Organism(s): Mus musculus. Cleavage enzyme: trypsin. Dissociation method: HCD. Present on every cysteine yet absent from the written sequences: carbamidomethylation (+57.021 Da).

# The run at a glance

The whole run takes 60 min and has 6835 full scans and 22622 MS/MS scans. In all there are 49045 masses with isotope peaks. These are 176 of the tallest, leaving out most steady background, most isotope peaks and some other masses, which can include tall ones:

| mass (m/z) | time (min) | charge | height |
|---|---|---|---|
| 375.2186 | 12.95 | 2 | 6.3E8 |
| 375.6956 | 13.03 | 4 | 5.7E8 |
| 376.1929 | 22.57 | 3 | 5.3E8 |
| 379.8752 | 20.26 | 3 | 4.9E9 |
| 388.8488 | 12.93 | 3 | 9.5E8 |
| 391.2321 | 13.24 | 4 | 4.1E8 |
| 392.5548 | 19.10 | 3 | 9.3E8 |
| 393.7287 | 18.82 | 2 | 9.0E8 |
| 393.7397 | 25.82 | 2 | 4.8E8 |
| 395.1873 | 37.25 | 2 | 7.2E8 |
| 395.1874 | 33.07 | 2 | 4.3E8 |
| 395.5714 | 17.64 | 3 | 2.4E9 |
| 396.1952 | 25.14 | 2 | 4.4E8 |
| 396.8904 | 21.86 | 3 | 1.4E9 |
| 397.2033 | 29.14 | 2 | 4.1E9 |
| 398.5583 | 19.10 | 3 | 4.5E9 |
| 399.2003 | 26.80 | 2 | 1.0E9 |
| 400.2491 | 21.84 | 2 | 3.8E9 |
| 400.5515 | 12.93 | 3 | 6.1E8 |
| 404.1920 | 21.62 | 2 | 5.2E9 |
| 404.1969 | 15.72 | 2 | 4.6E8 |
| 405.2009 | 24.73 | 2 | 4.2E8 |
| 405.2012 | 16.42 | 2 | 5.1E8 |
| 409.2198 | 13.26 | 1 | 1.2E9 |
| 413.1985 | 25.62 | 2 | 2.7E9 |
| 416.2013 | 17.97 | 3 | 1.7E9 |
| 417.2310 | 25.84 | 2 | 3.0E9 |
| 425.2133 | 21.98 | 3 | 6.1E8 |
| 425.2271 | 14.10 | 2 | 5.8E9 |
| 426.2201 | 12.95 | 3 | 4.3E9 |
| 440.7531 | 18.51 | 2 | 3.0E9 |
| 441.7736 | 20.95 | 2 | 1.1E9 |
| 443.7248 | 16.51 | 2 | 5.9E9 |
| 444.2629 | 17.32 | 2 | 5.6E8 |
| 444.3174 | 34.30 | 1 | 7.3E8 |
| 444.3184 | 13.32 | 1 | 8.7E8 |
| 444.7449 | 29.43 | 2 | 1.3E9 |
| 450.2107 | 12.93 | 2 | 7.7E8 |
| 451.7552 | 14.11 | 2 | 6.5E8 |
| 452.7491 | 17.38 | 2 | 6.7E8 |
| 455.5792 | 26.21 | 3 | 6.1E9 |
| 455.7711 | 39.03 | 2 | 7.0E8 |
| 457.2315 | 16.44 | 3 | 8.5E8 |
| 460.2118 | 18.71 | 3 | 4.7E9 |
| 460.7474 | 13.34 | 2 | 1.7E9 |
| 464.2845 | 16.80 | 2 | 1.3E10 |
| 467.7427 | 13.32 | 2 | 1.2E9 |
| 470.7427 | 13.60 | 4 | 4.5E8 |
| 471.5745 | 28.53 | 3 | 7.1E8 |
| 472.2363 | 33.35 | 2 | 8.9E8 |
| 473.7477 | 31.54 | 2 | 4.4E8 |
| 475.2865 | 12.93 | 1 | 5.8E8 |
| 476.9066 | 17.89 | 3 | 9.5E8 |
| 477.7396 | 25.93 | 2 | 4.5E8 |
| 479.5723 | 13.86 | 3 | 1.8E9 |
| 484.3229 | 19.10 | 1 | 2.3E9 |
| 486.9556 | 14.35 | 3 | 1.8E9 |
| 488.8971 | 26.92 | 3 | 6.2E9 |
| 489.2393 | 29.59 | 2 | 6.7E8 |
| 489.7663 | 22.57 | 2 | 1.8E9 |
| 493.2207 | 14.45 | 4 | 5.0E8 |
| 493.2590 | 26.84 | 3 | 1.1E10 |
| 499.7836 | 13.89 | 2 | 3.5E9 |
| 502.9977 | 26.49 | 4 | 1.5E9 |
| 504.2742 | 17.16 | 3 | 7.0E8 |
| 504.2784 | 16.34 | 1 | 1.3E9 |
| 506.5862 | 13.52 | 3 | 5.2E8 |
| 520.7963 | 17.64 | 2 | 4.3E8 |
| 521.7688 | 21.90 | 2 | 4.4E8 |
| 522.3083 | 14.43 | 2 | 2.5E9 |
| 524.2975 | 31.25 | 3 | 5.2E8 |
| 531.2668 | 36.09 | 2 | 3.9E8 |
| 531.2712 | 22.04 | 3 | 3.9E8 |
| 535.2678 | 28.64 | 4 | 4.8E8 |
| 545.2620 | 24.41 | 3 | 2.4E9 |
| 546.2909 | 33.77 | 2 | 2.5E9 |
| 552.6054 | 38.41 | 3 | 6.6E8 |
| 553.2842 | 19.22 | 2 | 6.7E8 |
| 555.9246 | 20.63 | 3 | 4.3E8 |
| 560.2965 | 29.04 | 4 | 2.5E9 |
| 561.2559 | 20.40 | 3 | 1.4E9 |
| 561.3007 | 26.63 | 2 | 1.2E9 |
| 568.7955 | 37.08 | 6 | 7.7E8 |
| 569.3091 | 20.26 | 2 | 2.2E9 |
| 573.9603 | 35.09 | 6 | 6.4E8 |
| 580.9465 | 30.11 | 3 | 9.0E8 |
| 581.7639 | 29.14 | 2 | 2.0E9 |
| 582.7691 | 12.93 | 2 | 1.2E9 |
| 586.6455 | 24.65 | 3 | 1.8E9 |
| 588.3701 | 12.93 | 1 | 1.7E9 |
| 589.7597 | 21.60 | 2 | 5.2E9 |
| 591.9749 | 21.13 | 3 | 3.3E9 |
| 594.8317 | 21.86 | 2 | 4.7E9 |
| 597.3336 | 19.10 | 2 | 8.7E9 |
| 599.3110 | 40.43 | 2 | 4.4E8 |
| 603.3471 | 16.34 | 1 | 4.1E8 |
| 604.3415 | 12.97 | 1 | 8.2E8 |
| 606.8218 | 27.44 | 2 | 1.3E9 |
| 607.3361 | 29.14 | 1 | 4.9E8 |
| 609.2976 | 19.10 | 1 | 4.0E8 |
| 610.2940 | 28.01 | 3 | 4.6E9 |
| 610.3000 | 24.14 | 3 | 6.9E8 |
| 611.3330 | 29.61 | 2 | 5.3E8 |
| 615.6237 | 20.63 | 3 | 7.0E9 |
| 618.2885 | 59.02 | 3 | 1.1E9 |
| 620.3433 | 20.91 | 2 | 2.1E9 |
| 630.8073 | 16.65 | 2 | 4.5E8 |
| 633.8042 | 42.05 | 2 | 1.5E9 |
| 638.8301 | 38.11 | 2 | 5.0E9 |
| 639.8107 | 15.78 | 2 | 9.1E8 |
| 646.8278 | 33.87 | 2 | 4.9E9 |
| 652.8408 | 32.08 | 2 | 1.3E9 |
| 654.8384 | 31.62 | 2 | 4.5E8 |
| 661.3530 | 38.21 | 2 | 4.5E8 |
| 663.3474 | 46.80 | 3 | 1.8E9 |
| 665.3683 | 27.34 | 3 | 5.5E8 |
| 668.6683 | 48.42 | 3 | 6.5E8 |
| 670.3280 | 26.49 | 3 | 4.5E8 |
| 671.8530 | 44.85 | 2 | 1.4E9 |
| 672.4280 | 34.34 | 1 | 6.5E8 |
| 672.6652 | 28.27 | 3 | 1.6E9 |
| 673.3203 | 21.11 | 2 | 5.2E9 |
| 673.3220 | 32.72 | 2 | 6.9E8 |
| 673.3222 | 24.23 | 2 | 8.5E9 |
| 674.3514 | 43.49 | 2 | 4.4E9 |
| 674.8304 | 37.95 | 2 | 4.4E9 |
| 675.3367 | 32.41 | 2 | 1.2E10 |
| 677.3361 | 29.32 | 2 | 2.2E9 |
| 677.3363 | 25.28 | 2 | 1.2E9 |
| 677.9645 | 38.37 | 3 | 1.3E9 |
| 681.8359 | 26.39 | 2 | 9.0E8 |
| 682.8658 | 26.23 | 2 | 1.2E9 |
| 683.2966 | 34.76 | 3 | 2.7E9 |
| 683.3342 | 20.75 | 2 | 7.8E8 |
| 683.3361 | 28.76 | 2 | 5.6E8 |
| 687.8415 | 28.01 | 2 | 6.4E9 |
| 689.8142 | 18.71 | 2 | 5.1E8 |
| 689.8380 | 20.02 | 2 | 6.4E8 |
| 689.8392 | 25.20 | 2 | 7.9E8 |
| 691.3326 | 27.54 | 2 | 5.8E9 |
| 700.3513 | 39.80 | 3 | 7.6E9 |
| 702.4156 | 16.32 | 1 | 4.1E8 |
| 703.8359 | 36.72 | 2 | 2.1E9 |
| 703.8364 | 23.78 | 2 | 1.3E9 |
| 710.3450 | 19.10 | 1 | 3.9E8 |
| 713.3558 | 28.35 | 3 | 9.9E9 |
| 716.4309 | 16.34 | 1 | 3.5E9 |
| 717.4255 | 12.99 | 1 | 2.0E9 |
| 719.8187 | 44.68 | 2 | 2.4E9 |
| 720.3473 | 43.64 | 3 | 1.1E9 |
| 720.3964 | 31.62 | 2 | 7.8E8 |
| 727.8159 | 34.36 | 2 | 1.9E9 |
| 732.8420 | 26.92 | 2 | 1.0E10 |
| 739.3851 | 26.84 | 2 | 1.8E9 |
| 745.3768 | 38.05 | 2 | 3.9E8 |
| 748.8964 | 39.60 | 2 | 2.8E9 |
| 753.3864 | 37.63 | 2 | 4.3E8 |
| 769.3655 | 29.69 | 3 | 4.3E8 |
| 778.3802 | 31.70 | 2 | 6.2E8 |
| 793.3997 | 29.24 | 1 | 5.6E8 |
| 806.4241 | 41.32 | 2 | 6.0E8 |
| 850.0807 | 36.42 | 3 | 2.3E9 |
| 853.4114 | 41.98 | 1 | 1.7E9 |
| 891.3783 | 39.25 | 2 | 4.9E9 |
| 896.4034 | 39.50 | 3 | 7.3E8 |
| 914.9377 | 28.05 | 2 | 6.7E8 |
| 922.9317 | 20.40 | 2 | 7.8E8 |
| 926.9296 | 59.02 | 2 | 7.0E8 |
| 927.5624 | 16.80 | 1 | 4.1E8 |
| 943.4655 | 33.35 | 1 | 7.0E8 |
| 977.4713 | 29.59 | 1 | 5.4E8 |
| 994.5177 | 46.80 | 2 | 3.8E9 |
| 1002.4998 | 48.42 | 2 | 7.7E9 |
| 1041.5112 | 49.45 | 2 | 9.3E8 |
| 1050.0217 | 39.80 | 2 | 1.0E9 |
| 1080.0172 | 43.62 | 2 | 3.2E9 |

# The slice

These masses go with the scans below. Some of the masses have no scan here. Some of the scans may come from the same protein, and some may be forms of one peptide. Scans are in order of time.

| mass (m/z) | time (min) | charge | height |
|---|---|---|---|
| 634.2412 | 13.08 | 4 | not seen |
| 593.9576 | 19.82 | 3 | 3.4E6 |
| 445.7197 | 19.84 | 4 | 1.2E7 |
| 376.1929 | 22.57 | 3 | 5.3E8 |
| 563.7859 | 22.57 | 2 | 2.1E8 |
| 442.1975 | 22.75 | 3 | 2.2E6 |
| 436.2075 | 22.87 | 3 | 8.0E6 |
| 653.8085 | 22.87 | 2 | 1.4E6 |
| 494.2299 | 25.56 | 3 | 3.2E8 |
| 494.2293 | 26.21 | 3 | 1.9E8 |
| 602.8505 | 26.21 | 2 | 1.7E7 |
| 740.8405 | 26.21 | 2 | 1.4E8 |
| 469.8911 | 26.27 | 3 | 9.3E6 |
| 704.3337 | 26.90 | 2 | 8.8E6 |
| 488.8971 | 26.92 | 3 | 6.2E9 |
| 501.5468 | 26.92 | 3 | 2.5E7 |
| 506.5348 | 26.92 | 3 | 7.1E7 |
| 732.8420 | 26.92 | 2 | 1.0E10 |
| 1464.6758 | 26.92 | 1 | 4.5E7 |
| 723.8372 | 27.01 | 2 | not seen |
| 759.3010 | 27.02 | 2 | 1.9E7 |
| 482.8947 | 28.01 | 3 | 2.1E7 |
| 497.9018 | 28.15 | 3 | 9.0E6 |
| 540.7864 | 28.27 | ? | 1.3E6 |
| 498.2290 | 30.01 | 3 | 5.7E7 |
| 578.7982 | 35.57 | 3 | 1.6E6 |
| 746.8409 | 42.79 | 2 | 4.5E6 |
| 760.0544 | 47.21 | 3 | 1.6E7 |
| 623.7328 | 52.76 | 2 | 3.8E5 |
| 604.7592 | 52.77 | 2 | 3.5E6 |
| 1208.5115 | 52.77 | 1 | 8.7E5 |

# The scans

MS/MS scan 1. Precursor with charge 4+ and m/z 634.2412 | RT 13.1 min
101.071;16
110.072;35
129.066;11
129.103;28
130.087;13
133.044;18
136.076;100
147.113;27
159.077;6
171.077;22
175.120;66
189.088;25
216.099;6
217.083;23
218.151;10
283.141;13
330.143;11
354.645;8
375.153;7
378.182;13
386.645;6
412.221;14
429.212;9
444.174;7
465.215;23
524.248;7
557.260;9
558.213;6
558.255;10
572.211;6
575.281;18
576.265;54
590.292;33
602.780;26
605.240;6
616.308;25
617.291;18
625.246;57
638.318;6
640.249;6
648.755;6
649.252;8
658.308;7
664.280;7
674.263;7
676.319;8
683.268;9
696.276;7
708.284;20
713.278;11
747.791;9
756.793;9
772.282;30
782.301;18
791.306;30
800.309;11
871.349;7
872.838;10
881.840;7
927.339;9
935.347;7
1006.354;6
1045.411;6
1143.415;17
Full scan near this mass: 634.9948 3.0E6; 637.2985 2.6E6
Best hit: TDGCQHFCHPGQSSYM(+15.99)CSCAK
Probability: 99%
Other contenders: nothing close
Source protein: Vitamin K-dependent protein Z (Proz, Q9CQW3)
Identified fragments: immonium Y (136.076); y5+ (625.246); immonium H (110.072); b14-H2O++ (791.306); y6+ (772.282); y1-H2O+ (129.103); y1+ (147.113); a2+ (189.088); b2+ (217.083); y4+ (465.215); y6-CH4SO+ (708.284); immonium C(cam) (133.044); b9+ (1143.415); immonium Q (101.071); y3+ (378.182); y1-NH3+ (130.087); int. PGQ (283.141); b14++ (800.309); b12++ (713.278); y2+ (218.151); b15-H2O++ (872.838); b13-H2O++ (747.791); b13++ (756.793); b11++ (649.252); y6-CH4SO++ (354.645); y12++ (696.276); b15++ (881.840); y12-CH4SO++ (664.280); y7+ (935.347); y7-CH4SO+ (871.349); b9++ (572.211); b8+ (1006.354); y9-CH4SO+ (1045.411); b11-H2O++ (640.249); y6++ (386.645); int. QS (216.099)

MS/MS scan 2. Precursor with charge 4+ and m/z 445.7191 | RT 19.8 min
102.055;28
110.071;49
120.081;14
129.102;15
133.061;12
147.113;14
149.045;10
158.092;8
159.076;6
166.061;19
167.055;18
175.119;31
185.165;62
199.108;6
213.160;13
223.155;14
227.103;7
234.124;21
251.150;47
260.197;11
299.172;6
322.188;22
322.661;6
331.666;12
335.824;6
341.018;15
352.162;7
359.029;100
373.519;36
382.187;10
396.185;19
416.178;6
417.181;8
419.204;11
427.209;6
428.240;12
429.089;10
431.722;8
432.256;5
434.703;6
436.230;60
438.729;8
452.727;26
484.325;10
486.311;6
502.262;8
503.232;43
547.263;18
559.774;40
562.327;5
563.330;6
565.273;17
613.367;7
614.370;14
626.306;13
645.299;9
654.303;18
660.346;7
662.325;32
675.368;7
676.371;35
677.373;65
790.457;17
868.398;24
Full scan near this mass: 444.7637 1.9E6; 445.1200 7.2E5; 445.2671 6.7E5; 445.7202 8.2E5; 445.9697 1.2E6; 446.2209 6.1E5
Best hit: LHCDKLHVDPENFR
Probability: 99%
Other contenders: nothing close
Source protein: Hemoglobin subunit beta-1 (Hbb-b1, P02088) (or a close relative)
Identified fragments: y3+ (436.230); immonium H (110.071); b2+ (251.150); b9++ (559.774); b9+++ (373.519); y5+ (662.325); y1+ (175.119); immonium E (102.055); b7++ (452.727); y2+ (322.188); y4-H2O+ (547.263); b5+ (654.303); y4+ (565.273); immonium F (120.081); a2+ (223.155); a5+ (626.306); y5++ (331.666); y3-NH3+ (419.204); y5-NH3+ (645.299); b8++ (502.262); y1-NH3+ (158.092); int. HVD (352.162); y5-H2O++ (322.661)

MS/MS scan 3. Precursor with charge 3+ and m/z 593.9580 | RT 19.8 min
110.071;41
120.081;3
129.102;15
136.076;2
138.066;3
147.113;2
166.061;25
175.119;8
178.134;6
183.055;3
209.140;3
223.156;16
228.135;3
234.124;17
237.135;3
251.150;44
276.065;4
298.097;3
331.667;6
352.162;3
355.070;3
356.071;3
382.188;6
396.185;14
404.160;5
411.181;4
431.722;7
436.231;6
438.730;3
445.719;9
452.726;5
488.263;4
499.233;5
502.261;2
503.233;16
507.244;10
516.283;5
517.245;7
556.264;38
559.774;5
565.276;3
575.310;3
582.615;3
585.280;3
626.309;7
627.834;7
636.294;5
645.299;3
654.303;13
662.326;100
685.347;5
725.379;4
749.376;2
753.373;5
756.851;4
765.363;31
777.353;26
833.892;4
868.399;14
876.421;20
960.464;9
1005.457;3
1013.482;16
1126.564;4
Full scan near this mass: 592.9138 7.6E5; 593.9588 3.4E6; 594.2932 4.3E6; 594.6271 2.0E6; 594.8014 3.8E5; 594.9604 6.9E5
Same neutral mass as scan 2, at another charge and at about the same time. Recurring here: that scan's b7++, b8++, b9++, y1+, y3+, y4+, y5+ and y5++.
Best hit: LHCDKLHVDPENFR
Probability: 99%
Other contenders: nothing close
Source protein: Hemoglobin subunit beta-1 (Hbb-b1, P02088) (or a close relative)
Identified fragments: y5+ (662.326); b2+ (251.150); immonium H (110.071); y13+++ (556.264); y12++ (765.363); y6+ (777.353); y7+ (876.421); y8+ (1013.482); a2+ (223.156); b5+ (654.303); y8++ (507.244); y1+ (175.119); int. CDKL (517.245); a5+ (626.309); y10++ (627.834); y3+ (436.231); y5++ (331.667); b5-H2O+ (636.294); int. CDK (404.160); b7++ (452.726); y11++ (685.347); b9++ (559.774); y9+ (1126.564); y13++ (833.892); y12-NH3++ (756.851); b3+ (411.181); int. CD (276.065); int. HC (298.097); int. HV (237.135); y5-NH3+ (645.299); int. HV-CO (209.140); y4+ (565.276); immonium F (120.081); int. HVD (352.162); b6-H2O+ (749.376); b8++ (502.261)

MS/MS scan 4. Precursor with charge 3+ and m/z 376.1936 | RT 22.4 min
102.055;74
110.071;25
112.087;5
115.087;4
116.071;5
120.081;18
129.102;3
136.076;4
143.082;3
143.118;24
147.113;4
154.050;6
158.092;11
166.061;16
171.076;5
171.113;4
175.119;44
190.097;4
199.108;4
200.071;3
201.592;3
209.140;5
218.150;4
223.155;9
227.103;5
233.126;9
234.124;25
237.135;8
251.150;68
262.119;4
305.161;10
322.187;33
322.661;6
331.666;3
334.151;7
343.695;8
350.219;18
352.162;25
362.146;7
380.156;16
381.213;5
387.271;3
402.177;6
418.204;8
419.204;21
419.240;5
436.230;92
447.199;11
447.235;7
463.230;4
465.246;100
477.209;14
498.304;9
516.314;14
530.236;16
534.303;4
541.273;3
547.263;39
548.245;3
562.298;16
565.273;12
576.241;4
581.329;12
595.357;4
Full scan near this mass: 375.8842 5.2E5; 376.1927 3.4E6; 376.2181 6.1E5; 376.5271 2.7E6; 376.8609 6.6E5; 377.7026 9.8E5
Relative to scan 2, the neutral mass is about 653.29 Da lighter. Recurring here: that scan's b2+, y1+, y2+, y3+, y4+ and y5++. Shifted by that mass, divided by the ion's charge: that scan's b9++ to 233.126 (b4++ here).
Best hit: LHVDPENFR
Probability: 99%
Other contenders: nothing close
Source protein: Hemoglobin subunit beta-1 (Hbb-b1, P02088) (or a close relative)
Identified fragments: b4+ (465.246); y3+ (436.230); immonium E (102.055); b2+ (251.150); y1+ (175.119); y4-H2O+ (547.263); y2+ (322.187); immonium H (110.071); int. HVD (352.162); int. NF-CO (234.124); y3-NH3+ (419.204); b3+ (350.219); immonium F (120.081); b5+ (562.298); y4+ (565.273); y1-NH3+ (158.092); y2-NH3+ (305.161); b4++ (233.126); a2+ (223.155); int. HV (237.135); b4-H2O+ (447.235); y5-H2O++ (322.661); int. HV-CO (209.140); int. PE (227.103); immonium R-NH3 (112.087); a5+ (534.303); int. NF (262.119); int. PE-CO (199.108); y5++ (331.666); y4-NH3+ (548.245)

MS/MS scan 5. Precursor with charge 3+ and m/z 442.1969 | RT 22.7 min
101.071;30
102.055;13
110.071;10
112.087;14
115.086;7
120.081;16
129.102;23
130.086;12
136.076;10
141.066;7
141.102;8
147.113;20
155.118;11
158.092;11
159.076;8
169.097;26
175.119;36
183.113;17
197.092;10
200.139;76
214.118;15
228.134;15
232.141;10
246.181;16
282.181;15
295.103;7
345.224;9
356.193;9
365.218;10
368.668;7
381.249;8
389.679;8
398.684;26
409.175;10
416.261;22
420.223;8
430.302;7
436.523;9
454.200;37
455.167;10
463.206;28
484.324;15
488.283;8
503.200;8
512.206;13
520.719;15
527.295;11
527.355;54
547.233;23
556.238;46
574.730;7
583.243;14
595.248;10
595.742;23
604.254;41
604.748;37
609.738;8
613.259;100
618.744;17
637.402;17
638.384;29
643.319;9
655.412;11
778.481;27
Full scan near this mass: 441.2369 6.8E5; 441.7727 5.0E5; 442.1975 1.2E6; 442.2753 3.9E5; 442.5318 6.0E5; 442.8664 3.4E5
Best hit: none found

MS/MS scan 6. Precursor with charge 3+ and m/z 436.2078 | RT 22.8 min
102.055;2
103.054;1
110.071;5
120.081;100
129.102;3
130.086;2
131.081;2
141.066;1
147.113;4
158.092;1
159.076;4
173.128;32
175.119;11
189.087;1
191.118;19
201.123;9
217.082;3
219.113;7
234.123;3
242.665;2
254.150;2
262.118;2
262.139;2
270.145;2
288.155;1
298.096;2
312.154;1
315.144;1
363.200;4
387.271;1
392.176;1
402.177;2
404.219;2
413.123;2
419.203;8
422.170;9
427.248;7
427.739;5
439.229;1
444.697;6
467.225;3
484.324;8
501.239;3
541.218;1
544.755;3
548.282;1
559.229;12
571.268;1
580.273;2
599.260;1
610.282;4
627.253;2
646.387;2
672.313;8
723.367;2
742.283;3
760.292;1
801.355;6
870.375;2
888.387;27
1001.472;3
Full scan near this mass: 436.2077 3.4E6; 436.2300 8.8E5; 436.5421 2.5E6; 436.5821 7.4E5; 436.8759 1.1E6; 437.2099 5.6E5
Best hit: FASLSELHCDK
Probability: 99%
Other contenders: nothing close
Source protein: Hemoglobin subunit beta-1 (Hbb-b1, P02088) (or a close relative)
Identified fragments: immonium F (120.081); int. SL-CO (173.128); y7+ (888.387); a2+ (191.118); y4+ (559.229); y3+ (422.170); int. SL (201.123); y5+ (672.313); b2+ (219.113); y7++ (444.697); y6+ (801.355); immonium H (110.071); y1+ (147.113); int. AS (159.076); y9++ (544.755); y1-H2O+ (129.102); int. SE (217.082); y8++ (501.239); int. SELH (467.225); y8+ (1001.472); y1-NH3+ (130.086); int. HC (298.096); y7-H2O+ (870.375); immonium E (102.055); int. AS-CO (131.081); int. SLS-H2O (270.145); int. HCD (413.123); y2+ (262.139); y10++ (580.273); int. SE-CO (189.087); y4-H2O+ (541.218); int. SLS (288.155); y6-H2O++ (392.176); int. AS-H2O (141.066); y10-H2O++ (571.268)

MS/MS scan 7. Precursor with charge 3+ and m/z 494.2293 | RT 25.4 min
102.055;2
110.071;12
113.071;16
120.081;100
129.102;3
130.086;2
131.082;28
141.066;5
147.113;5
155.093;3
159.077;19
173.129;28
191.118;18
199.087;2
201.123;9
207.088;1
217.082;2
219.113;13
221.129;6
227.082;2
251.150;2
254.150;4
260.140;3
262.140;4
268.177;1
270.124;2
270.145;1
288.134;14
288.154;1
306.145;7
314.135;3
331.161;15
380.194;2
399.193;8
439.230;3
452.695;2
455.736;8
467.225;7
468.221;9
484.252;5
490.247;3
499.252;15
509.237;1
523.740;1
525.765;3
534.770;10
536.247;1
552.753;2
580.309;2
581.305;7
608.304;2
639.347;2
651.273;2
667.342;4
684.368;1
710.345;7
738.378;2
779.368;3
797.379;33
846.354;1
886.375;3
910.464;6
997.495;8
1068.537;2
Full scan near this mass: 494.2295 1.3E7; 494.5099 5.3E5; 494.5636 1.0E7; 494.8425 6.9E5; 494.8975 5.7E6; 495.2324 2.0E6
Best hit: GTFASLSELH(+15.99)CDK
Probability: 70%
Other contenders: nothing close
Source protein: Hemoglobin subunit beta-1 (Hbb-b1, P02088) (or a close relative), if the peptide is right
Identified fragments: immonium F (120.081); int. SL-CO (173.129); a2+ (131.082); b2+ (159.077); int. FA-CO (191.118); b3-H2O+ (288.134); int. FA (219.113); immonium H (110.071); int. SL (201.123); b3+ (306.145); b2-H2O+ (141.066); y1+ (147.113); y2+ (262.140); y7-H2O+ (886.375); y1-H2O+ (129.102); y7++ (452.695); y1-NH3+ (130.086); int. SE (217.082); y9++ (552.753); immonium E (102.055); int. SLS (288.154); int. SLS-H2O (270.145); y8++ (509.237)

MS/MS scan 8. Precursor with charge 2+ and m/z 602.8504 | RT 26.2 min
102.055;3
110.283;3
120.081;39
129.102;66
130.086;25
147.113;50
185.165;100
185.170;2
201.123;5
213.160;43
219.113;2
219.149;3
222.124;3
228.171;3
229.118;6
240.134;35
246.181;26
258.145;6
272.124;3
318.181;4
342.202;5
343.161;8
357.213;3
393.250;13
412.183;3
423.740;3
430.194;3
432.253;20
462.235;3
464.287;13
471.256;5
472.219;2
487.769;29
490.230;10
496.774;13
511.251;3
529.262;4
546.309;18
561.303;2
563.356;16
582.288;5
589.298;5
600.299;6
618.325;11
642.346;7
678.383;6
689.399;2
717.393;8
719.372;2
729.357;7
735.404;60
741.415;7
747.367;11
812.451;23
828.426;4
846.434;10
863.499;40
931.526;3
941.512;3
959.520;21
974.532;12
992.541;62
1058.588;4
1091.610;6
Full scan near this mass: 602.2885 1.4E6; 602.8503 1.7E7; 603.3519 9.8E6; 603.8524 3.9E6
Best hit: no confident match

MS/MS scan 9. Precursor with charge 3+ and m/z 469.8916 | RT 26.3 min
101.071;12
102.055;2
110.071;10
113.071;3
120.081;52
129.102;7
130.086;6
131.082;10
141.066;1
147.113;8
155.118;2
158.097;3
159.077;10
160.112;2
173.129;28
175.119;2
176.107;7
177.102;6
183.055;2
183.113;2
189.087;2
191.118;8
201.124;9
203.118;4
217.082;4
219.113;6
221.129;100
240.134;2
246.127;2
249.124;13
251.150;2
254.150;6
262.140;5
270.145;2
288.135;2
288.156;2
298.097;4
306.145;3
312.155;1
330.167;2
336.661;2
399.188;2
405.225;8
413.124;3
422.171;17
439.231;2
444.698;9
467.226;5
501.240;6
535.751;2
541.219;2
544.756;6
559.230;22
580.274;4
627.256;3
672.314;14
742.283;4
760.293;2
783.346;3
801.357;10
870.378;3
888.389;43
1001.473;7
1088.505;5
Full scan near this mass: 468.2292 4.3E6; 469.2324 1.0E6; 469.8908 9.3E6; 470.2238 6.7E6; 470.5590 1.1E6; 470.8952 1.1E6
Against scan 6, this peptide measures about 101.05 Da heavier. Shared peaks include that scan's y5+, y6+, y7+, y7++, y8+, y8++, y9++ and y10++.
Best hit: TFASLSELHCDK
Probability: 99%
Other contenders: nothing close
Source protein: Hemoglobin subunit beta-1 (Hbb-b1, P02088) (or a close relative)
Identified fragments: a2+ (221.129); immonium F (120.081); y7+ (888.389); int. SL-CO (173.129); y4+ (559.230); y3+ (422.171); y5+ (672.314); b2+ (249.124); int. AS (159.077); int. AS-CO (131.082); y6+ (801.357); immonium H (110.071); y7++ (444.698); int. SL (201.124); y1+ (147.113); int. FA-CO (191.118); y8+ (1001.473); y1-H2O+ (129.102); y9++ (544.756); y1-NH3+ (130.086); y8++ (501.240); int. FA (219.113); y2+ (262.140); y9+ (1088.505); int. SELH (467.226); int. HC (298.097); y10++ (580.274); int. SE (217.082); y7-H2O+ (870.378); int. HCD (413.124); y6-H2O+ (783.346); int. FAS (306.145); int. FAS-H2O (288.135); y4-H2O+ (541.219); int. LH (251.150); immonium E (102.055); int. SL-H2O (183.113); y9-H2O++ (535.751); int. LSE (330.167); int. SLS-H2O (270.145); int. SLS (288.156); int. SE-CO (189.087); y5++ (336.661); int. AS-H2O (141.066); int. LSE-H2O (312.155)

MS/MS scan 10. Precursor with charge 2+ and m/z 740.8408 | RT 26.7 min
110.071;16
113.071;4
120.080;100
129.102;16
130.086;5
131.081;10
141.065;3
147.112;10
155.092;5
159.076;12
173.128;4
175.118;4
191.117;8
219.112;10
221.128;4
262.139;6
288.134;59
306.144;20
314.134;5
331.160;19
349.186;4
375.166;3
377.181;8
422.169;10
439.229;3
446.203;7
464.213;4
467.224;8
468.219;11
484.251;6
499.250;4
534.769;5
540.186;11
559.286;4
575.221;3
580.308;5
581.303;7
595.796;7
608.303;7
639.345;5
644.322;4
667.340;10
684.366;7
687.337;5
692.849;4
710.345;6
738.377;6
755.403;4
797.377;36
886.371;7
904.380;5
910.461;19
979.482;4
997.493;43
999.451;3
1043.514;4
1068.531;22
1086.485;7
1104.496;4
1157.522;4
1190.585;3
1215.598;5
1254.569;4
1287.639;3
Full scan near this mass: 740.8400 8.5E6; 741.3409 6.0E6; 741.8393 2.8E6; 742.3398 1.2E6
Against scan 9, the neutral mass is about 73.01 Da heavier. Recurring here: that scan's y1+, y2+ and y3+.
Best hit: GTFASLSELH(+15.99)CDK
Probability: 90%
Other contenders: nothing close
Source protein: Hemoglobin subunit beta-1 (Hbb-b1, P02088) (or a close relative)
Identified fragments: immonium F (120.080); b3-H2O+ (288.134); b3+ (306.144); y1-H2O+ (129.102); immonium H (110.071); b2+ (159.076); y3+ (422.169); y1+ (147.112); a2+ (131.081); int. FA (219.112); int. FA-CO (191.117); b4+ (377.181); y7-H2O+ (886.371); y9-H2O+ (1086.485); b5-H2O+ (446.203); y2+ (262.139); y1-NH3+ (130.086); y7+ (904.380); a4+ (349.186); y9+ (1104.496); y10-H2O+ (1157.522); b6-H2O+ (559.286); b5+ (464.213); b2-H2O+ (141.065); y8-H2O+ (999.451); y4+ (575.221)

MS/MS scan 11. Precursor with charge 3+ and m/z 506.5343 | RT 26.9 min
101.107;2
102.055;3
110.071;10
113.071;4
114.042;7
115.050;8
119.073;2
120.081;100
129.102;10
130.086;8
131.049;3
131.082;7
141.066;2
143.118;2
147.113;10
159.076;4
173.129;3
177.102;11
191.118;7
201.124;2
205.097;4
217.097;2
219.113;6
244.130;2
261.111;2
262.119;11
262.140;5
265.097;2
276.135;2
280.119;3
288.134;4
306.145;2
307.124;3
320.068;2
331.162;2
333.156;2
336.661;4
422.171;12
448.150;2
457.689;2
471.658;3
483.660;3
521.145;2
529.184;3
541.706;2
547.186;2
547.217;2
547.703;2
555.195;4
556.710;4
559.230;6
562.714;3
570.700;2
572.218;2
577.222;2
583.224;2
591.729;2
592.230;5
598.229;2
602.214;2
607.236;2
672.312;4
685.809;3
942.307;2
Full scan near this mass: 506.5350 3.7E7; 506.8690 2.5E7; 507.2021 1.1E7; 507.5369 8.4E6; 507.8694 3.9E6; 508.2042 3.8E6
Relative to scan 10, this peptide measures about 36.91 Da heavier. Shared peaks include scan 10's b2+, b3+, y1+, y2+ and y3+.
Best hit: GTFASLSELHCDK, carrying an iron(III) ion in place of three protons (+52.911 Da) at an undetermined site
Probability: 90%
Other contenders: nothing close
Source protein: Hemoglobin subunit beta-1 (Hbb-b1, P02088) (or a close relative)
Identified fragments: immonium F (120.081); y3+ (422.171); y1-H2O+ (129.102); y1+ (147.113); immonium H (110.071); y1-NH3+ (130.086); a2+ (131.082); int. FA-CO (191.118); y4+ (559.230); int. FA (219.113); y2+ (262.140); y5+ (672.312); b3-H2O+ (288.134); b2+ (159.076); y5++ (336.661); int. SL-CO (173.129); y4++ (280.119); int. SL (201.124); b2-H2O+ (141.066); immonium K (101.107); y2-H2O+ (244.130); b3+ (306.145)

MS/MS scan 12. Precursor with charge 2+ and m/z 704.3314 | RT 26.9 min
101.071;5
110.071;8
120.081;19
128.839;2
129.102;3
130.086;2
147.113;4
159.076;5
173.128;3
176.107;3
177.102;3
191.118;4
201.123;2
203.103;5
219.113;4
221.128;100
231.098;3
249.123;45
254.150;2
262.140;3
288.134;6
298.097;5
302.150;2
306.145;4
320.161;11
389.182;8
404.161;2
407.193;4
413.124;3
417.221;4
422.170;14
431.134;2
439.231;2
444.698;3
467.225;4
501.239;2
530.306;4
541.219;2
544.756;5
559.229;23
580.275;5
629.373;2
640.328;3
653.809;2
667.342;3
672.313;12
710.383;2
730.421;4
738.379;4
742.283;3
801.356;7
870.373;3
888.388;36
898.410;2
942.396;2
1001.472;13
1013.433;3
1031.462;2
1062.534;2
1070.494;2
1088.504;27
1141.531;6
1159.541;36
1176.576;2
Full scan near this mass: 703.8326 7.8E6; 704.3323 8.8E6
Same neutral mass as scan 9, at another charge. Recurring here: that scan's y6+, y7+, y7++, y8+, y8++, y9+, y9++ and y10++.
Best hit: TFASLSELHCDK
Probability: 99%
Other contenders: nothing close
Source protein: Hemoglobin subunit beta-1 (Hbb-b1, P02088) (or a close relative)
Identified fragments: a2+ (221.128); b2+ (249.123); y10+ (1159.541); y7+ (888.388); y9+ (1088.504); y4+ (559.229); immonium F (120.081); y3+ (422.170); y8+ (1001.472); y5+ (672.313); b3+ (320.161); immonium H (110.071); b4-H2O+ (389.182); y6+ (801.356); int. FAS-H2O (288.134); y10-H2O+ (1141.531); y10++ (580.275); int. AS (159.076); int. HC (298.097); y9++ (544.756); y1+ (147.113); int. SELH (467.225); int. FAS (306.145); int. FA (219.113); int. FA-CO (191.118); b4+ (407.193); int. HCD (413.124); int. SL-CO (173.128); y2+ (262.140); y1-H2O+ (129.102); y7++ (444.698); y7-H2O+ (870.373); int. SL (201.123); y8++ (501.239); y4-H2O+ (541.219); y1-NH3+ (130.086); b3-H2O+ (302.150); y9-H2O+ (1070.494); y11++ (653.809); y3-H2O+ (404.161)

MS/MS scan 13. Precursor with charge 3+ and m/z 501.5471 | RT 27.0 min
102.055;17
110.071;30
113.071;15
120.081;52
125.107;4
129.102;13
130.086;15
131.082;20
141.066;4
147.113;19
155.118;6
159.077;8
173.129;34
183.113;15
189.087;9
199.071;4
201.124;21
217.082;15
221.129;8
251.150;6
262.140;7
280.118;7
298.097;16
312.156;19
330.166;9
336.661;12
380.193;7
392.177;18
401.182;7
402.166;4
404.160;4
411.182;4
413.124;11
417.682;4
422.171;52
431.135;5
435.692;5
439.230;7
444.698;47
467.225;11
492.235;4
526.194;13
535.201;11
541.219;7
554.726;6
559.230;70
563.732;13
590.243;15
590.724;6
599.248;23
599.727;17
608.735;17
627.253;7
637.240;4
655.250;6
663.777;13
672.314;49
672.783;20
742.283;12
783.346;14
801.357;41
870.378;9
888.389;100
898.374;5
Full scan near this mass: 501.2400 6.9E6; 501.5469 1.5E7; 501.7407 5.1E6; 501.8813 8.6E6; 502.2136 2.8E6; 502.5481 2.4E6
Best hit: no confident match

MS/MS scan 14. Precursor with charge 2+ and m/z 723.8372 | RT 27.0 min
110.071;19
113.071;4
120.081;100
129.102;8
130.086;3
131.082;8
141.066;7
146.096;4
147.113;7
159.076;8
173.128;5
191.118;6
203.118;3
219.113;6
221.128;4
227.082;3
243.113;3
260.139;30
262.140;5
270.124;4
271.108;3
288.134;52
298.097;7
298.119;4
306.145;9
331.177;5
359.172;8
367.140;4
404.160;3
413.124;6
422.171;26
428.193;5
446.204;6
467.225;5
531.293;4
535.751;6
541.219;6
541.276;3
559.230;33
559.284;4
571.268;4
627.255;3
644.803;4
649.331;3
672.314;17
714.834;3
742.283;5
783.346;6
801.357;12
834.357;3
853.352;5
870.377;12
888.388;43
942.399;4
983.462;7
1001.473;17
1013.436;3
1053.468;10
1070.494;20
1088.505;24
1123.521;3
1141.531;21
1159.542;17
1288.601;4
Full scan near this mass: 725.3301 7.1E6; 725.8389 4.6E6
Relative to scan 10, the neutral mass is about 34.01 Da lighter. Recurring here: that scan's b2+, b3+, y1+, y2+ and y3+. Shifted by that mass: scan 10's y9+ to 1070.494.
Best hit: GTFAS(-18.01)LSELHCDK
Probability: 90%
Other contenders: nothing close
Source protein: Hemoglobin subunit beta-1 (Hbb-b1, P02088) (or a close relative)
Identified fragments: immonium F (120.081); b3-H2O+ (288.134); y7+ (888.388); y4+ (559.230); y3+ (422.171); y10+ (1141.531); y9+ (1070.494); immonium H (110.071); y5+ (672.314); y8+ (1001.473); y6+ (801.357); y7-H2O+ (870.377); y9-NH3+ (1053.468); b3+ (306.145); b2+ (159.076); y1-H2O+ (129.102); b4-H2O+ (359.172); a2+ (131.082); y8-H2O+ (983.462); b2-H2O+ (141.066); int. HC (298.097); y1+ (147.113); y9++ (535.751); y4-H2O+ (541.219); int. FA-CO (191.118); int. FA (219.113); int. HCD (413.124); y6-H2O+ (783.346); b5+ (446.204); y2+ (262.140); b5-H2O+ (428.193); int. SELH (467.225); y10++ (571.268); y11+ (1288.601); a6+ (531.293); b6+ (559.284); y11++ (644.803); b6-H2O+ (541.276); y1-NH3+ (130.086); p-H2O++ (714.834); y10-H2O+ (1123.521); y3-H2O+ (404.160)

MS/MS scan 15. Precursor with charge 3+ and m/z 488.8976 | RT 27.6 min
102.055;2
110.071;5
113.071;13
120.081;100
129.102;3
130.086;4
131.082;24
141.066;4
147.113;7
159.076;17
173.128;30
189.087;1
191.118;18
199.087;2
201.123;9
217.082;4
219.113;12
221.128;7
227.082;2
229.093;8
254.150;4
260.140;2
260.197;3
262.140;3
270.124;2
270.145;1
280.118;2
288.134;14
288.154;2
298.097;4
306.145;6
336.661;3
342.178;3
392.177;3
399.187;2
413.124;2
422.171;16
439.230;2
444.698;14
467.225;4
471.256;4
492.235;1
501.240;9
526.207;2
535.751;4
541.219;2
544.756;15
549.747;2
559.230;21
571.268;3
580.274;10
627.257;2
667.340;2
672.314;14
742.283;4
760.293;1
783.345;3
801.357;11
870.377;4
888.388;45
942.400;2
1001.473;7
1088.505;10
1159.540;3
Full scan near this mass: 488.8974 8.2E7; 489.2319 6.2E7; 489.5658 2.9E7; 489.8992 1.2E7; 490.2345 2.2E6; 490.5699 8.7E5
Relative to scan 10, this peptide measures about 16.00 Da lighter. Shared peaks include that scan's b2+, b3+, y1+, y2+ and y3+. Shifted by that mass: that scan's y4+ to 559.230, y7+ to 888.388, y9+ to 1088.505.
Best hit: GTFASLSELHCDK
Probability: 99%
Other contenders: nothing close
Source protein: Hemoglobin subunit beta-1 (Hbb-b1, P02088) (or a close relative)
Identified fragments: immonium F (120.081); y7+ (888.388); int. SL-CO (173.128); a2+ (131.082); y4+ (559.230); int. FA-CO (191.118); b2+ (159.076); y3+ (422.171); y9++ (544.756); y7++ (444.698); y5+ (672.314); b3-H2O+ (288.134); int. FA (219.113); y6+ (801.357); y10++ (580.274); y9+ (1088.505); int. SL (201.123); y8++ (501.240); y8+ (1001.473); y1+ (147.113); b3+ (306.145); immonium H (110.071); b2-H2O+ (141.066); y9-H2O++ (535.751); y7-H2O+ (870.377); int. HC (298.097); y1-NH3+ (130.086); int. SELH (467.225); int. SE (217.082); y10-H2O++ (571.268); y2+ (262.140); y1-H2O+ (129.102); y5++ (336.661); y10+ (1159.540); y6-H2O+ (783.345); y6-H2O++ (392.177); y4++ (280.118); int. SLS (288.154); int. HCD (413.124); y4-H2O+ (541.219); immonium E (102.055); int. LHCD (526.207); y8-H2O++ (492.235); int. SLS-H2O (270.145); int. SE-CO (189.087)

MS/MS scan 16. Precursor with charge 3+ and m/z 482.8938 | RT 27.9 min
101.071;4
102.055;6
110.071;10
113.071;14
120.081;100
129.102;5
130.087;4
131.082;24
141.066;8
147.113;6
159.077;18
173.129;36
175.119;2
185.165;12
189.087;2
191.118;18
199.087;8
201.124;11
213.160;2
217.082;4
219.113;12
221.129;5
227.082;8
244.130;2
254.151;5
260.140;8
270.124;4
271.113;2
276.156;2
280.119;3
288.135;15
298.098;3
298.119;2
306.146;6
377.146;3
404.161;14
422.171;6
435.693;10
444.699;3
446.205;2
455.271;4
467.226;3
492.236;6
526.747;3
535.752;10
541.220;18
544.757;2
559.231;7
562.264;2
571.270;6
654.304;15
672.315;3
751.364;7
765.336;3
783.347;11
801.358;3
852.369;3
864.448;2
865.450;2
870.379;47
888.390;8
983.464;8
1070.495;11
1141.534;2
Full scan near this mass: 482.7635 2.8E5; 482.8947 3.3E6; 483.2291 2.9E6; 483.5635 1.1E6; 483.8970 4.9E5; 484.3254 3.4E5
Best hit: unidentified

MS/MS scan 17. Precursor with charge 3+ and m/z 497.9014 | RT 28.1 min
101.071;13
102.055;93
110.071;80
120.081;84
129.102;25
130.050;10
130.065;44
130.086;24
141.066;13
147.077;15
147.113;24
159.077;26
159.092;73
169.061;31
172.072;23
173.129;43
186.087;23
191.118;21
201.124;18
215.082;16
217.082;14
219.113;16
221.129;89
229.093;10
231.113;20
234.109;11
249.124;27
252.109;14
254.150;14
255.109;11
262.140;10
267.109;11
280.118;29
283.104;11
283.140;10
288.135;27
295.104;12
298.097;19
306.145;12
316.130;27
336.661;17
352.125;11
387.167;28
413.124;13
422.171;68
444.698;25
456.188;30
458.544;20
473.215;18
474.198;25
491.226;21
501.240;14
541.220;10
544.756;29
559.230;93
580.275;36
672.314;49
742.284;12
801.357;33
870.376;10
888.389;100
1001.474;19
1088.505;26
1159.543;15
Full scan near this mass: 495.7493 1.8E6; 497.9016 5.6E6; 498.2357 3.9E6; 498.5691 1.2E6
Best hit: GTFANLSELHCDK
Probability: 99%
Other contenders: nothing close
Source protein: a variant or close relative of Hemoglobin subunit beta-1 (Hbb-b1, P02088)
Identified fragments: y7+ (888.389); immonium E (102.055); y4+ (559.230); int. TF-CO (221.129); immonium F (120.081); immonium H (110.071); y3+ (422.171); y5+ (672.314); int. LS-CO (173.129); y6+ (801.357); y4++ (280.118); b3-H2O+ (288.135); int. TF (249.124); b2+ (159.077); y1-H2O+ (129.102); y7++ (444.698); b5-NH3+ (474.198); y1+ (147.113); y1-NH3+ (130.086); int. AN (186.087); b5+ (491.226); int. FA-CO (191.118); int. TF-H2O (231.113); int. HC (298.097); y8+ (1001.474); b5-H2O+ (473.215); int. LS (201.124); y5++ (336.661); int. FA (219.113); y8++ (501.240); int. SE (217.082); b2-H2O+ (141.066); int. HCD (413.124); b3+ (306.145); y7-H2O+ (870.376); y2+ (262.140); y4-H2O+ (541.220)

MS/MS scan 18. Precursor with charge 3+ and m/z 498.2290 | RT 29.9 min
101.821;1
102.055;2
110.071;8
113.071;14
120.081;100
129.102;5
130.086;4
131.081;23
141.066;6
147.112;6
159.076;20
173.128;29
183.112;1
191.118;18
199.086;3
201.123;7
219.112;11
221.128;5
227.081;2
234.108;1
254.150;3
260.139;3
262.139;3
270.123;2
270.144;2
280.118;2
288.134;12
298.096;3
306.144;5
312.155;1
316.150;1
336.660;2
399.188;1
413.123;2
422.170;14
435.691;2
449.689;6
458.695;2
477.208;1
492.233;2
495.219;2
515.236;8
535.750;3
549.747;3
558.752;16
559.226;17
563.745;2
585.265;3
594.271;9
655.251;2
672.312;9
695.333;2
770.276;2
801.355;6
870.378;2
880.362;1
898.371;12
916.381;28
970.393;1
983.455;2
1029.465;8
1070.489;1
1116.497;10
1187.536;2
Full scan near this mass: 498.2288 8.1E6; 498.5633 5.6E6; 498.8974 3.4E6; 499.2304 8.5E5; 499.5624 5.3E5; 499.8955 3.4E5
Best hit: GTFASLSELHCDR
Probability: 40%
Other contenders: nothing close
Source protein: a variant or close relative of Hemoglobin subunit beta-1 (Hbb-b1, P02088), if the peptide is right
Identified fragments: immonium F (120.081); int. SL-CO (173.128); y7+ (916.381); a2+ (131.081); b2+ (159.076); int. FA-CO (191.118); y9++ (558.752); y7-H2O+ (898.371); b3-H2O+ (288.134); int. FA (219.112); y9+ (1116.497); y10++ (594.271); y8++ (515.236); y8+ (1029.465); immonium H (110.071); int. SL (201.123); b2-H2O+ (141.066); y7-H2O++ (449.689); b3+ (306.144); y9-H2O++ (549.747); y10-H2O++ (585.265); y7++ (458.695); y10+ (1187.536); immonium E (102.055); int. SL-H2O (183.112)

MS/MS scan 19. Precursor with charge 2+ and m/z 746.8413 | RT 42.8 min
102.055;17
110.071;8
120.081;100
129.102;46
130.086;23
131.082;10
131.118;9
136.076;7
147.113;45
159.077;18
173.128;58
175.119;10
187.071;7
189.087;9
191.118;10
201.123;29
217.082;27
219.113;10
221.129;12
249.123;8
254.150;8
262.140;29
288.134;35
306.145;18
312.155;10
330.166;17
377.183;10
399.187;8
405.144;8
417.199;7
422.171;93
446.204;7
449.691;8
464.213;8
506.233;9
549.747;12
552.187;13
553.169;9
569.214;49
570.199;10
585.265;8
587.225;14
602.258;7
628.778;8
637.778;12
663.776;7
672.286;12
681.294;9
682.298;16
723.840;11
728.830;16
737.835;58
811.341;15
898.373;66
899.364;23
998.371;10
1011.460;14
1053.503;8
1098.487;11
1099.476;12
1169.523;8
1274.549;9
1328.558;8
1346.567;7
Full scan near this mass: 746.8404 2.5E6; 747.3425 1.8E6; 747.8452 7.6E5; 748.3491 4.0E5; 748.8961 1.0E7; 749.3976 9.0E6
Best hit: not identified

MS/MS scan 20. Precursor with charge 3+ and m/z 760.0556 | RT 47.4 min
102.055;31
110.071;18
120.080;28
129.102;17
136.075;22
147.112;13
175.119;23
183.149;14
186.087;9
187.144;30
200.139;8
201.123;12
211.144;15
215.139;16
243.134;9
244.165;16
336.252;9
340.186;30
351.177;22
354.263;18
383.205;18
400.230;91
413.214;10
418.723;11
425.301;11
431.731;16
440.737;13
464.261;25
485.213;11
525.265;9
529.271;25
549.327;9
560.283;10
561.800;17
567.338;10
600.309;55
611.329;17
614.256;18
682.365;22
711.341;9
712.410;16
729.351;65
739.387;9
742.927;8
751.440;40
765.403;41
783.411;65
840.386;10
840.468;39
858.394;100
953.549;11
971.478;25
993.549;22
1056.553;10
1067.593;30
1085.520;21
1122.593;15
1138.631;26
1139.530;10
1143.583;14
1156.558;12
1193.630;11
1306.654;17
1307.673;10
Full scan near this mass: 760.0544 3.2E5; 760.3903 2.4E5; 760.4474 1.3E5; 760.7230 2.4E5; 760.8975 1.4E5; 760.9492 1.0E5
Best hit: NVHLFATPLEANLEEAEPGAR
Probability: 99%
Other contenders: nothing close
Source protein: Vascular endothelial growth factor receptor 3 (Flt4, P35917)
Identified fragments: y8+ (858.394); y4+ (400.230); y7+ (729.351); b7+ (783.411); y6+ (600.309); b7-H2O+ (765.403); immonium E (102.055); int. PLE (340.186); immonium F (120.080); y9+ (971.478); b4+ (464.261); y5+ (529.271); y1+ (175.119); b6+ (682.365); b3+ (351.177); b9+ (993.549); y10+ (1085.520); immonium H (110.071); y4-NH3+ (383.205); b10++ (561.800); b5+ (611.329); int. LE-CO (215.139); b8-H2O++ (431.731); int. PL (211.144); b10+ (1122.593); int. PL-CO (183.149); b8++ (440.737); y11+ (1156.558); b11+ (1193.630); b12+ (1307.673); y11-NH3+ (1139.530); y8-H2O+ (840.386); y7-H2O+ (711.341); int. PLEAN (525.265); int. AN (186.087); int. LE (243.134)

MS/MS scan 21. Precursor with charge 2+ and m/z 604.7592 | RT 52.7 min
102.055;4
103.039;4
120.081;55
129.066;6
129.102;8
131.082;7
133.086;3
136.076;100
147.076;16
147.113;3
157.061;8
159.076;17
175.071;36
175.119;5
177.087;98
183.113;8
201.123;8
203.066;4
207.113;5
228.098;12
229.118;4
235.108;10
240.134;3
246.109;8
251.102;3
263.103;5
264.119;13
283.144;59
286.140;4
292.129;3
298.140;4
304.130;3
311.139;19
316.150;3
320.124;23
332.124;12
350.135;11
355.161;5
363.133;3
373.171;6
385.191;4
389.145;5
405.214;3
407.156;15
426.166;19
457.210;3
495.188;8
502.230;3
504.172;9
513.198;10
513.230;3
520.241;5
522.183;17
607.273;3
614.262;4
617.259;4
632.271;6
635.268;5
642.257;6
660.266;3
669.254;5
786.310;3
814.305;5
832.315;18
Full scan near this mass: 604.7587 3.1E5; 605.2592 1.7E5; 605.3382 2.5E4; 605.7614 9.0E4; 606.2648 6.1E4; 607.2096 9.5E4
Best hit: YFDSFGDLSSA
Probability: 99%
Other contenders: nothing close
Source protein: Hemoglobin subunit beta-1 (Hbb-b1, P02088) (or a close relative)
Identified fragments: immonium Y (136.076); y2+ (177.087); a2+ (283.144); immonium F (120.081); int. SS (175.071); int. FGD (320.124); b2+ (311.139); b3+ (426.166); b7+ (832.315); y2-H2O+ (159.076); int. SS-CO (147.076); int. DSFG (407.156); y3+ (264.119); int. FDS-H2O (332.124); int. FDS (350.135); b4+ (513.198); int. SF (235.108); int. SS-H2O (157.061); b4-H2O+ (495.188); y3-H2O+ (246.109); int. LS (201.123); int. LS-H2O (183.113); int. GDLS (373.171); b5-H2O+ (642.257); a5+ (632.271); int. FD (263.103); int. SF-CO (207.113); b7-H2O+ (814.305); int. DS (203.066); int. DL (229.118); int. GDL (286.140); int. DLS-H2O (298.140); int. DLS (316.150); int. SFG (292.129); b5+ (660.266)

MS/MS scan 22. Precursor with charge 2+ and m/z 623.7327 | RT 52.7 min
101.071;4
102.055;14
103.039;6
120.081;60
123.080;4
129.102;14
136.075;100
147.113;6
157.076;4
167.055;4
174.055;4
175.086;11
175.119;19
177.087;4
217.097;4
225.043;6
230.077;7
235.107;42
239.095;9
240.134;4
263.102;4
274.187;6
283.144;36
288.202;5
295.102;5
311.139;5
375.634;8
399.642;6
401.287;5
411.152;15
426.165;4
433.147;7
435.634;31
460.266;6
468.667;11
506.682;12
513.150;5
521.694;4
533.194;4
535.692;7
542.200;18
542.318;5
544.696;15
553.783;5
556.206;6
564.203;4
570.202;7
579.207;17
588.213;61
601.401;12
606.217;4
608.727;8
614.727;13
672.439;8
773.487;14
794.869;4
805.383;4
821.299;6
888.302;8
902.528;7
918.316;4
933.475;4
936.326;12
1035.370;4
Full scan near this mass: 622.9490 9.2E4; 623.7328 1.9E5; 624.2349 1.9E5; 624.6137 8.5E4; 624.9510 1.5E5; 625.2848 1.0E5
Best hit: YFDSFGDLSSA with a calcium ion in place of two protons (+37.947 Da); the site is not settled
Probability: 35%
Other contenders: nothing close
Source protein: Hemoglobin subunit beta-1 (Hbb-b1, P02088) (or a close relative), if the peptide is right
Identified fragments: immonium Y (136.075); immonium F (120.081); a2+ (283.144); p-H2O++ (614.727); y9+ (936.326); y8+ (821.299); b2+ (311.139); y9-H2O+ (918.316); y2+ (177.087); b3+ (426.165)

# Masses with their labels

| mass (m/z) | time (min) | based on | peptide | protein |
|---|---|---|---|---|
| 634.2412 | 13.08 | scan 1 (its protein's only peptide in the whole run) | TDGCQHFCHPGQSSYM(+15.99)CSCAK | Proz (rests on one peptide) |
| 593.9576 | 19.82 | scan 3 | LHCDKLHVDPENFR | Hbb-b1 (or a close relative) |
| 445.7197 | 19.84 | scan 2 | LHCDKLHVDPENFR | Hbb-b1 (or a close relative) |
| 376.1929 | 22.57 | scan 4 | LHVDPENFR | Hbb-b1 (or a close relative) |
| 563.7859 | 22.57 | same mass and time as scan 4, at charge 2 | LHVDPENFR | Hbb-b1 (or a close relative) |
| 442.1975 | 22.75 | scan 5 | unknown | - |
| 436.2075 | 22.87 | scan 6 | FASLSELHCDK | Hbb-b1 (or a close relative) |
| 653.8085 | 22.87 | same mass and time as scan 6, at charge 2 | FASLSELHCDK | Hbb-b1 (or a close relative) |
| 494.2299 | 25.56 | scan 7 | GTFASLSELH(+15.99)CDK (uncertain) | Hbb-b1 (or a close relative), if the peptide is right |
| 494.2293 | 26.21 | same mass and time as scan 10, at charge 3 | GTFASLSELH(+15.99)CDK | Hbb-b1 (or a close relative) |
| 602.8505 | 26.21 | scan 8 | unknown | - |
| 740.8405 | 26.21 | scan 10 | GTFASLSELH(+15.99)CDK | Hbb-b1 (or a close relative) |
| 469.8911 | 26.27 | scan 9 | TFASLSELHCDK | Hbb-b1 (or a close relative) |
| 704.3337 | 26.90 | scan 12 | TFASLSELHCDK | Hbb-b1 (or a close relative) |
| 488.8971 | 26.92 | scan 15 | GTFASLSELHCDK | Hbb-b1 (or a close relative) |
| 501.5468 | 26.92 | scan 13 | unknown | - |
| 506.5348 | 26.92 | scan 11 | GTFASLSELHCDK and an iron(III) ion in place of three protons (+52.911 Da), position not fixed by the fragments | Hbb-b1 (or a close relative) |
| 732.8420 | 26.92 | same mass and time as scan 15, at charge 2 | GTFASLSELHCDK | Hbb-b1 (or a close relative) |
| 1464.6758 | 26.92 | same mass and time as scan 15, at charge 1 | GTFASLSELHCDK | Hbb-b1 (or a close relative) |
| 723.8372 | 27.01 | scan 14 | GTFAS(-18.01)LSELHCDK | Hbb-b1 (or a close relative) |
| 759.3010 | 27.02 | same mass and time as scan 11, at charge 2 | GTFASLSELHCDK with an iron(III) ion in place of three protons (+52.911 Da); the site is not settled | Hbb-b1 (or a close relative) |
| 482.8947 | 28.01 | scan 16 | unknown | - |
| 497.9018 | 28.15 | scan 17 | GTFANLSELHCDK | a variant or close relative of Hbb-b1 |
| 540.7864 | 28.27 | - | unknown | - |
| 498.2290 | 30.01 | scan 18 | GTFASLSELHCDR (only a guess) | a variant or close relative of Hbb-b1, if the peptide is right |
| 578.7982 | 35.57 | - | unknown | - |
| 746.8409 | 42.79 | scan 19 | unknown | - |
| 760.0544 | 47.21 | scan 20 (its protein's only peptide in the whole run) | NVHLFATPLEANLEEAEPGAR | Flt4 (rests on one peptide) |
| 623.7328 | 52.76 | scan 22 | YFDSFGDLSSA and a calcium ion in place of two protons (+37.947 Da), position not fixed by the fragments (only a guess) | Hbb-b1 (or a close relative), if the peptide is right |
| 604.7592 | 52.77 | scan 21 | YFDSFGDLSSA | Hbb-b1 (or a close relative) |
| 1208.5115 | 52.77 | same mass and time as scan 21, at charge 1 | YFDSFGDLSSA | Hbb-b1 (or a close relative) |

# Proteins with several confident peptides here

- Scans 2, 3, 4, 6, 9, 10, 11, 12, 14, 15, 17 and 21: 7 peptides of Hemoglobin subunit beta-1 (Hbb-b1, P02088) or of its close relatives. Scans 7, 18 and 22 may belong here too.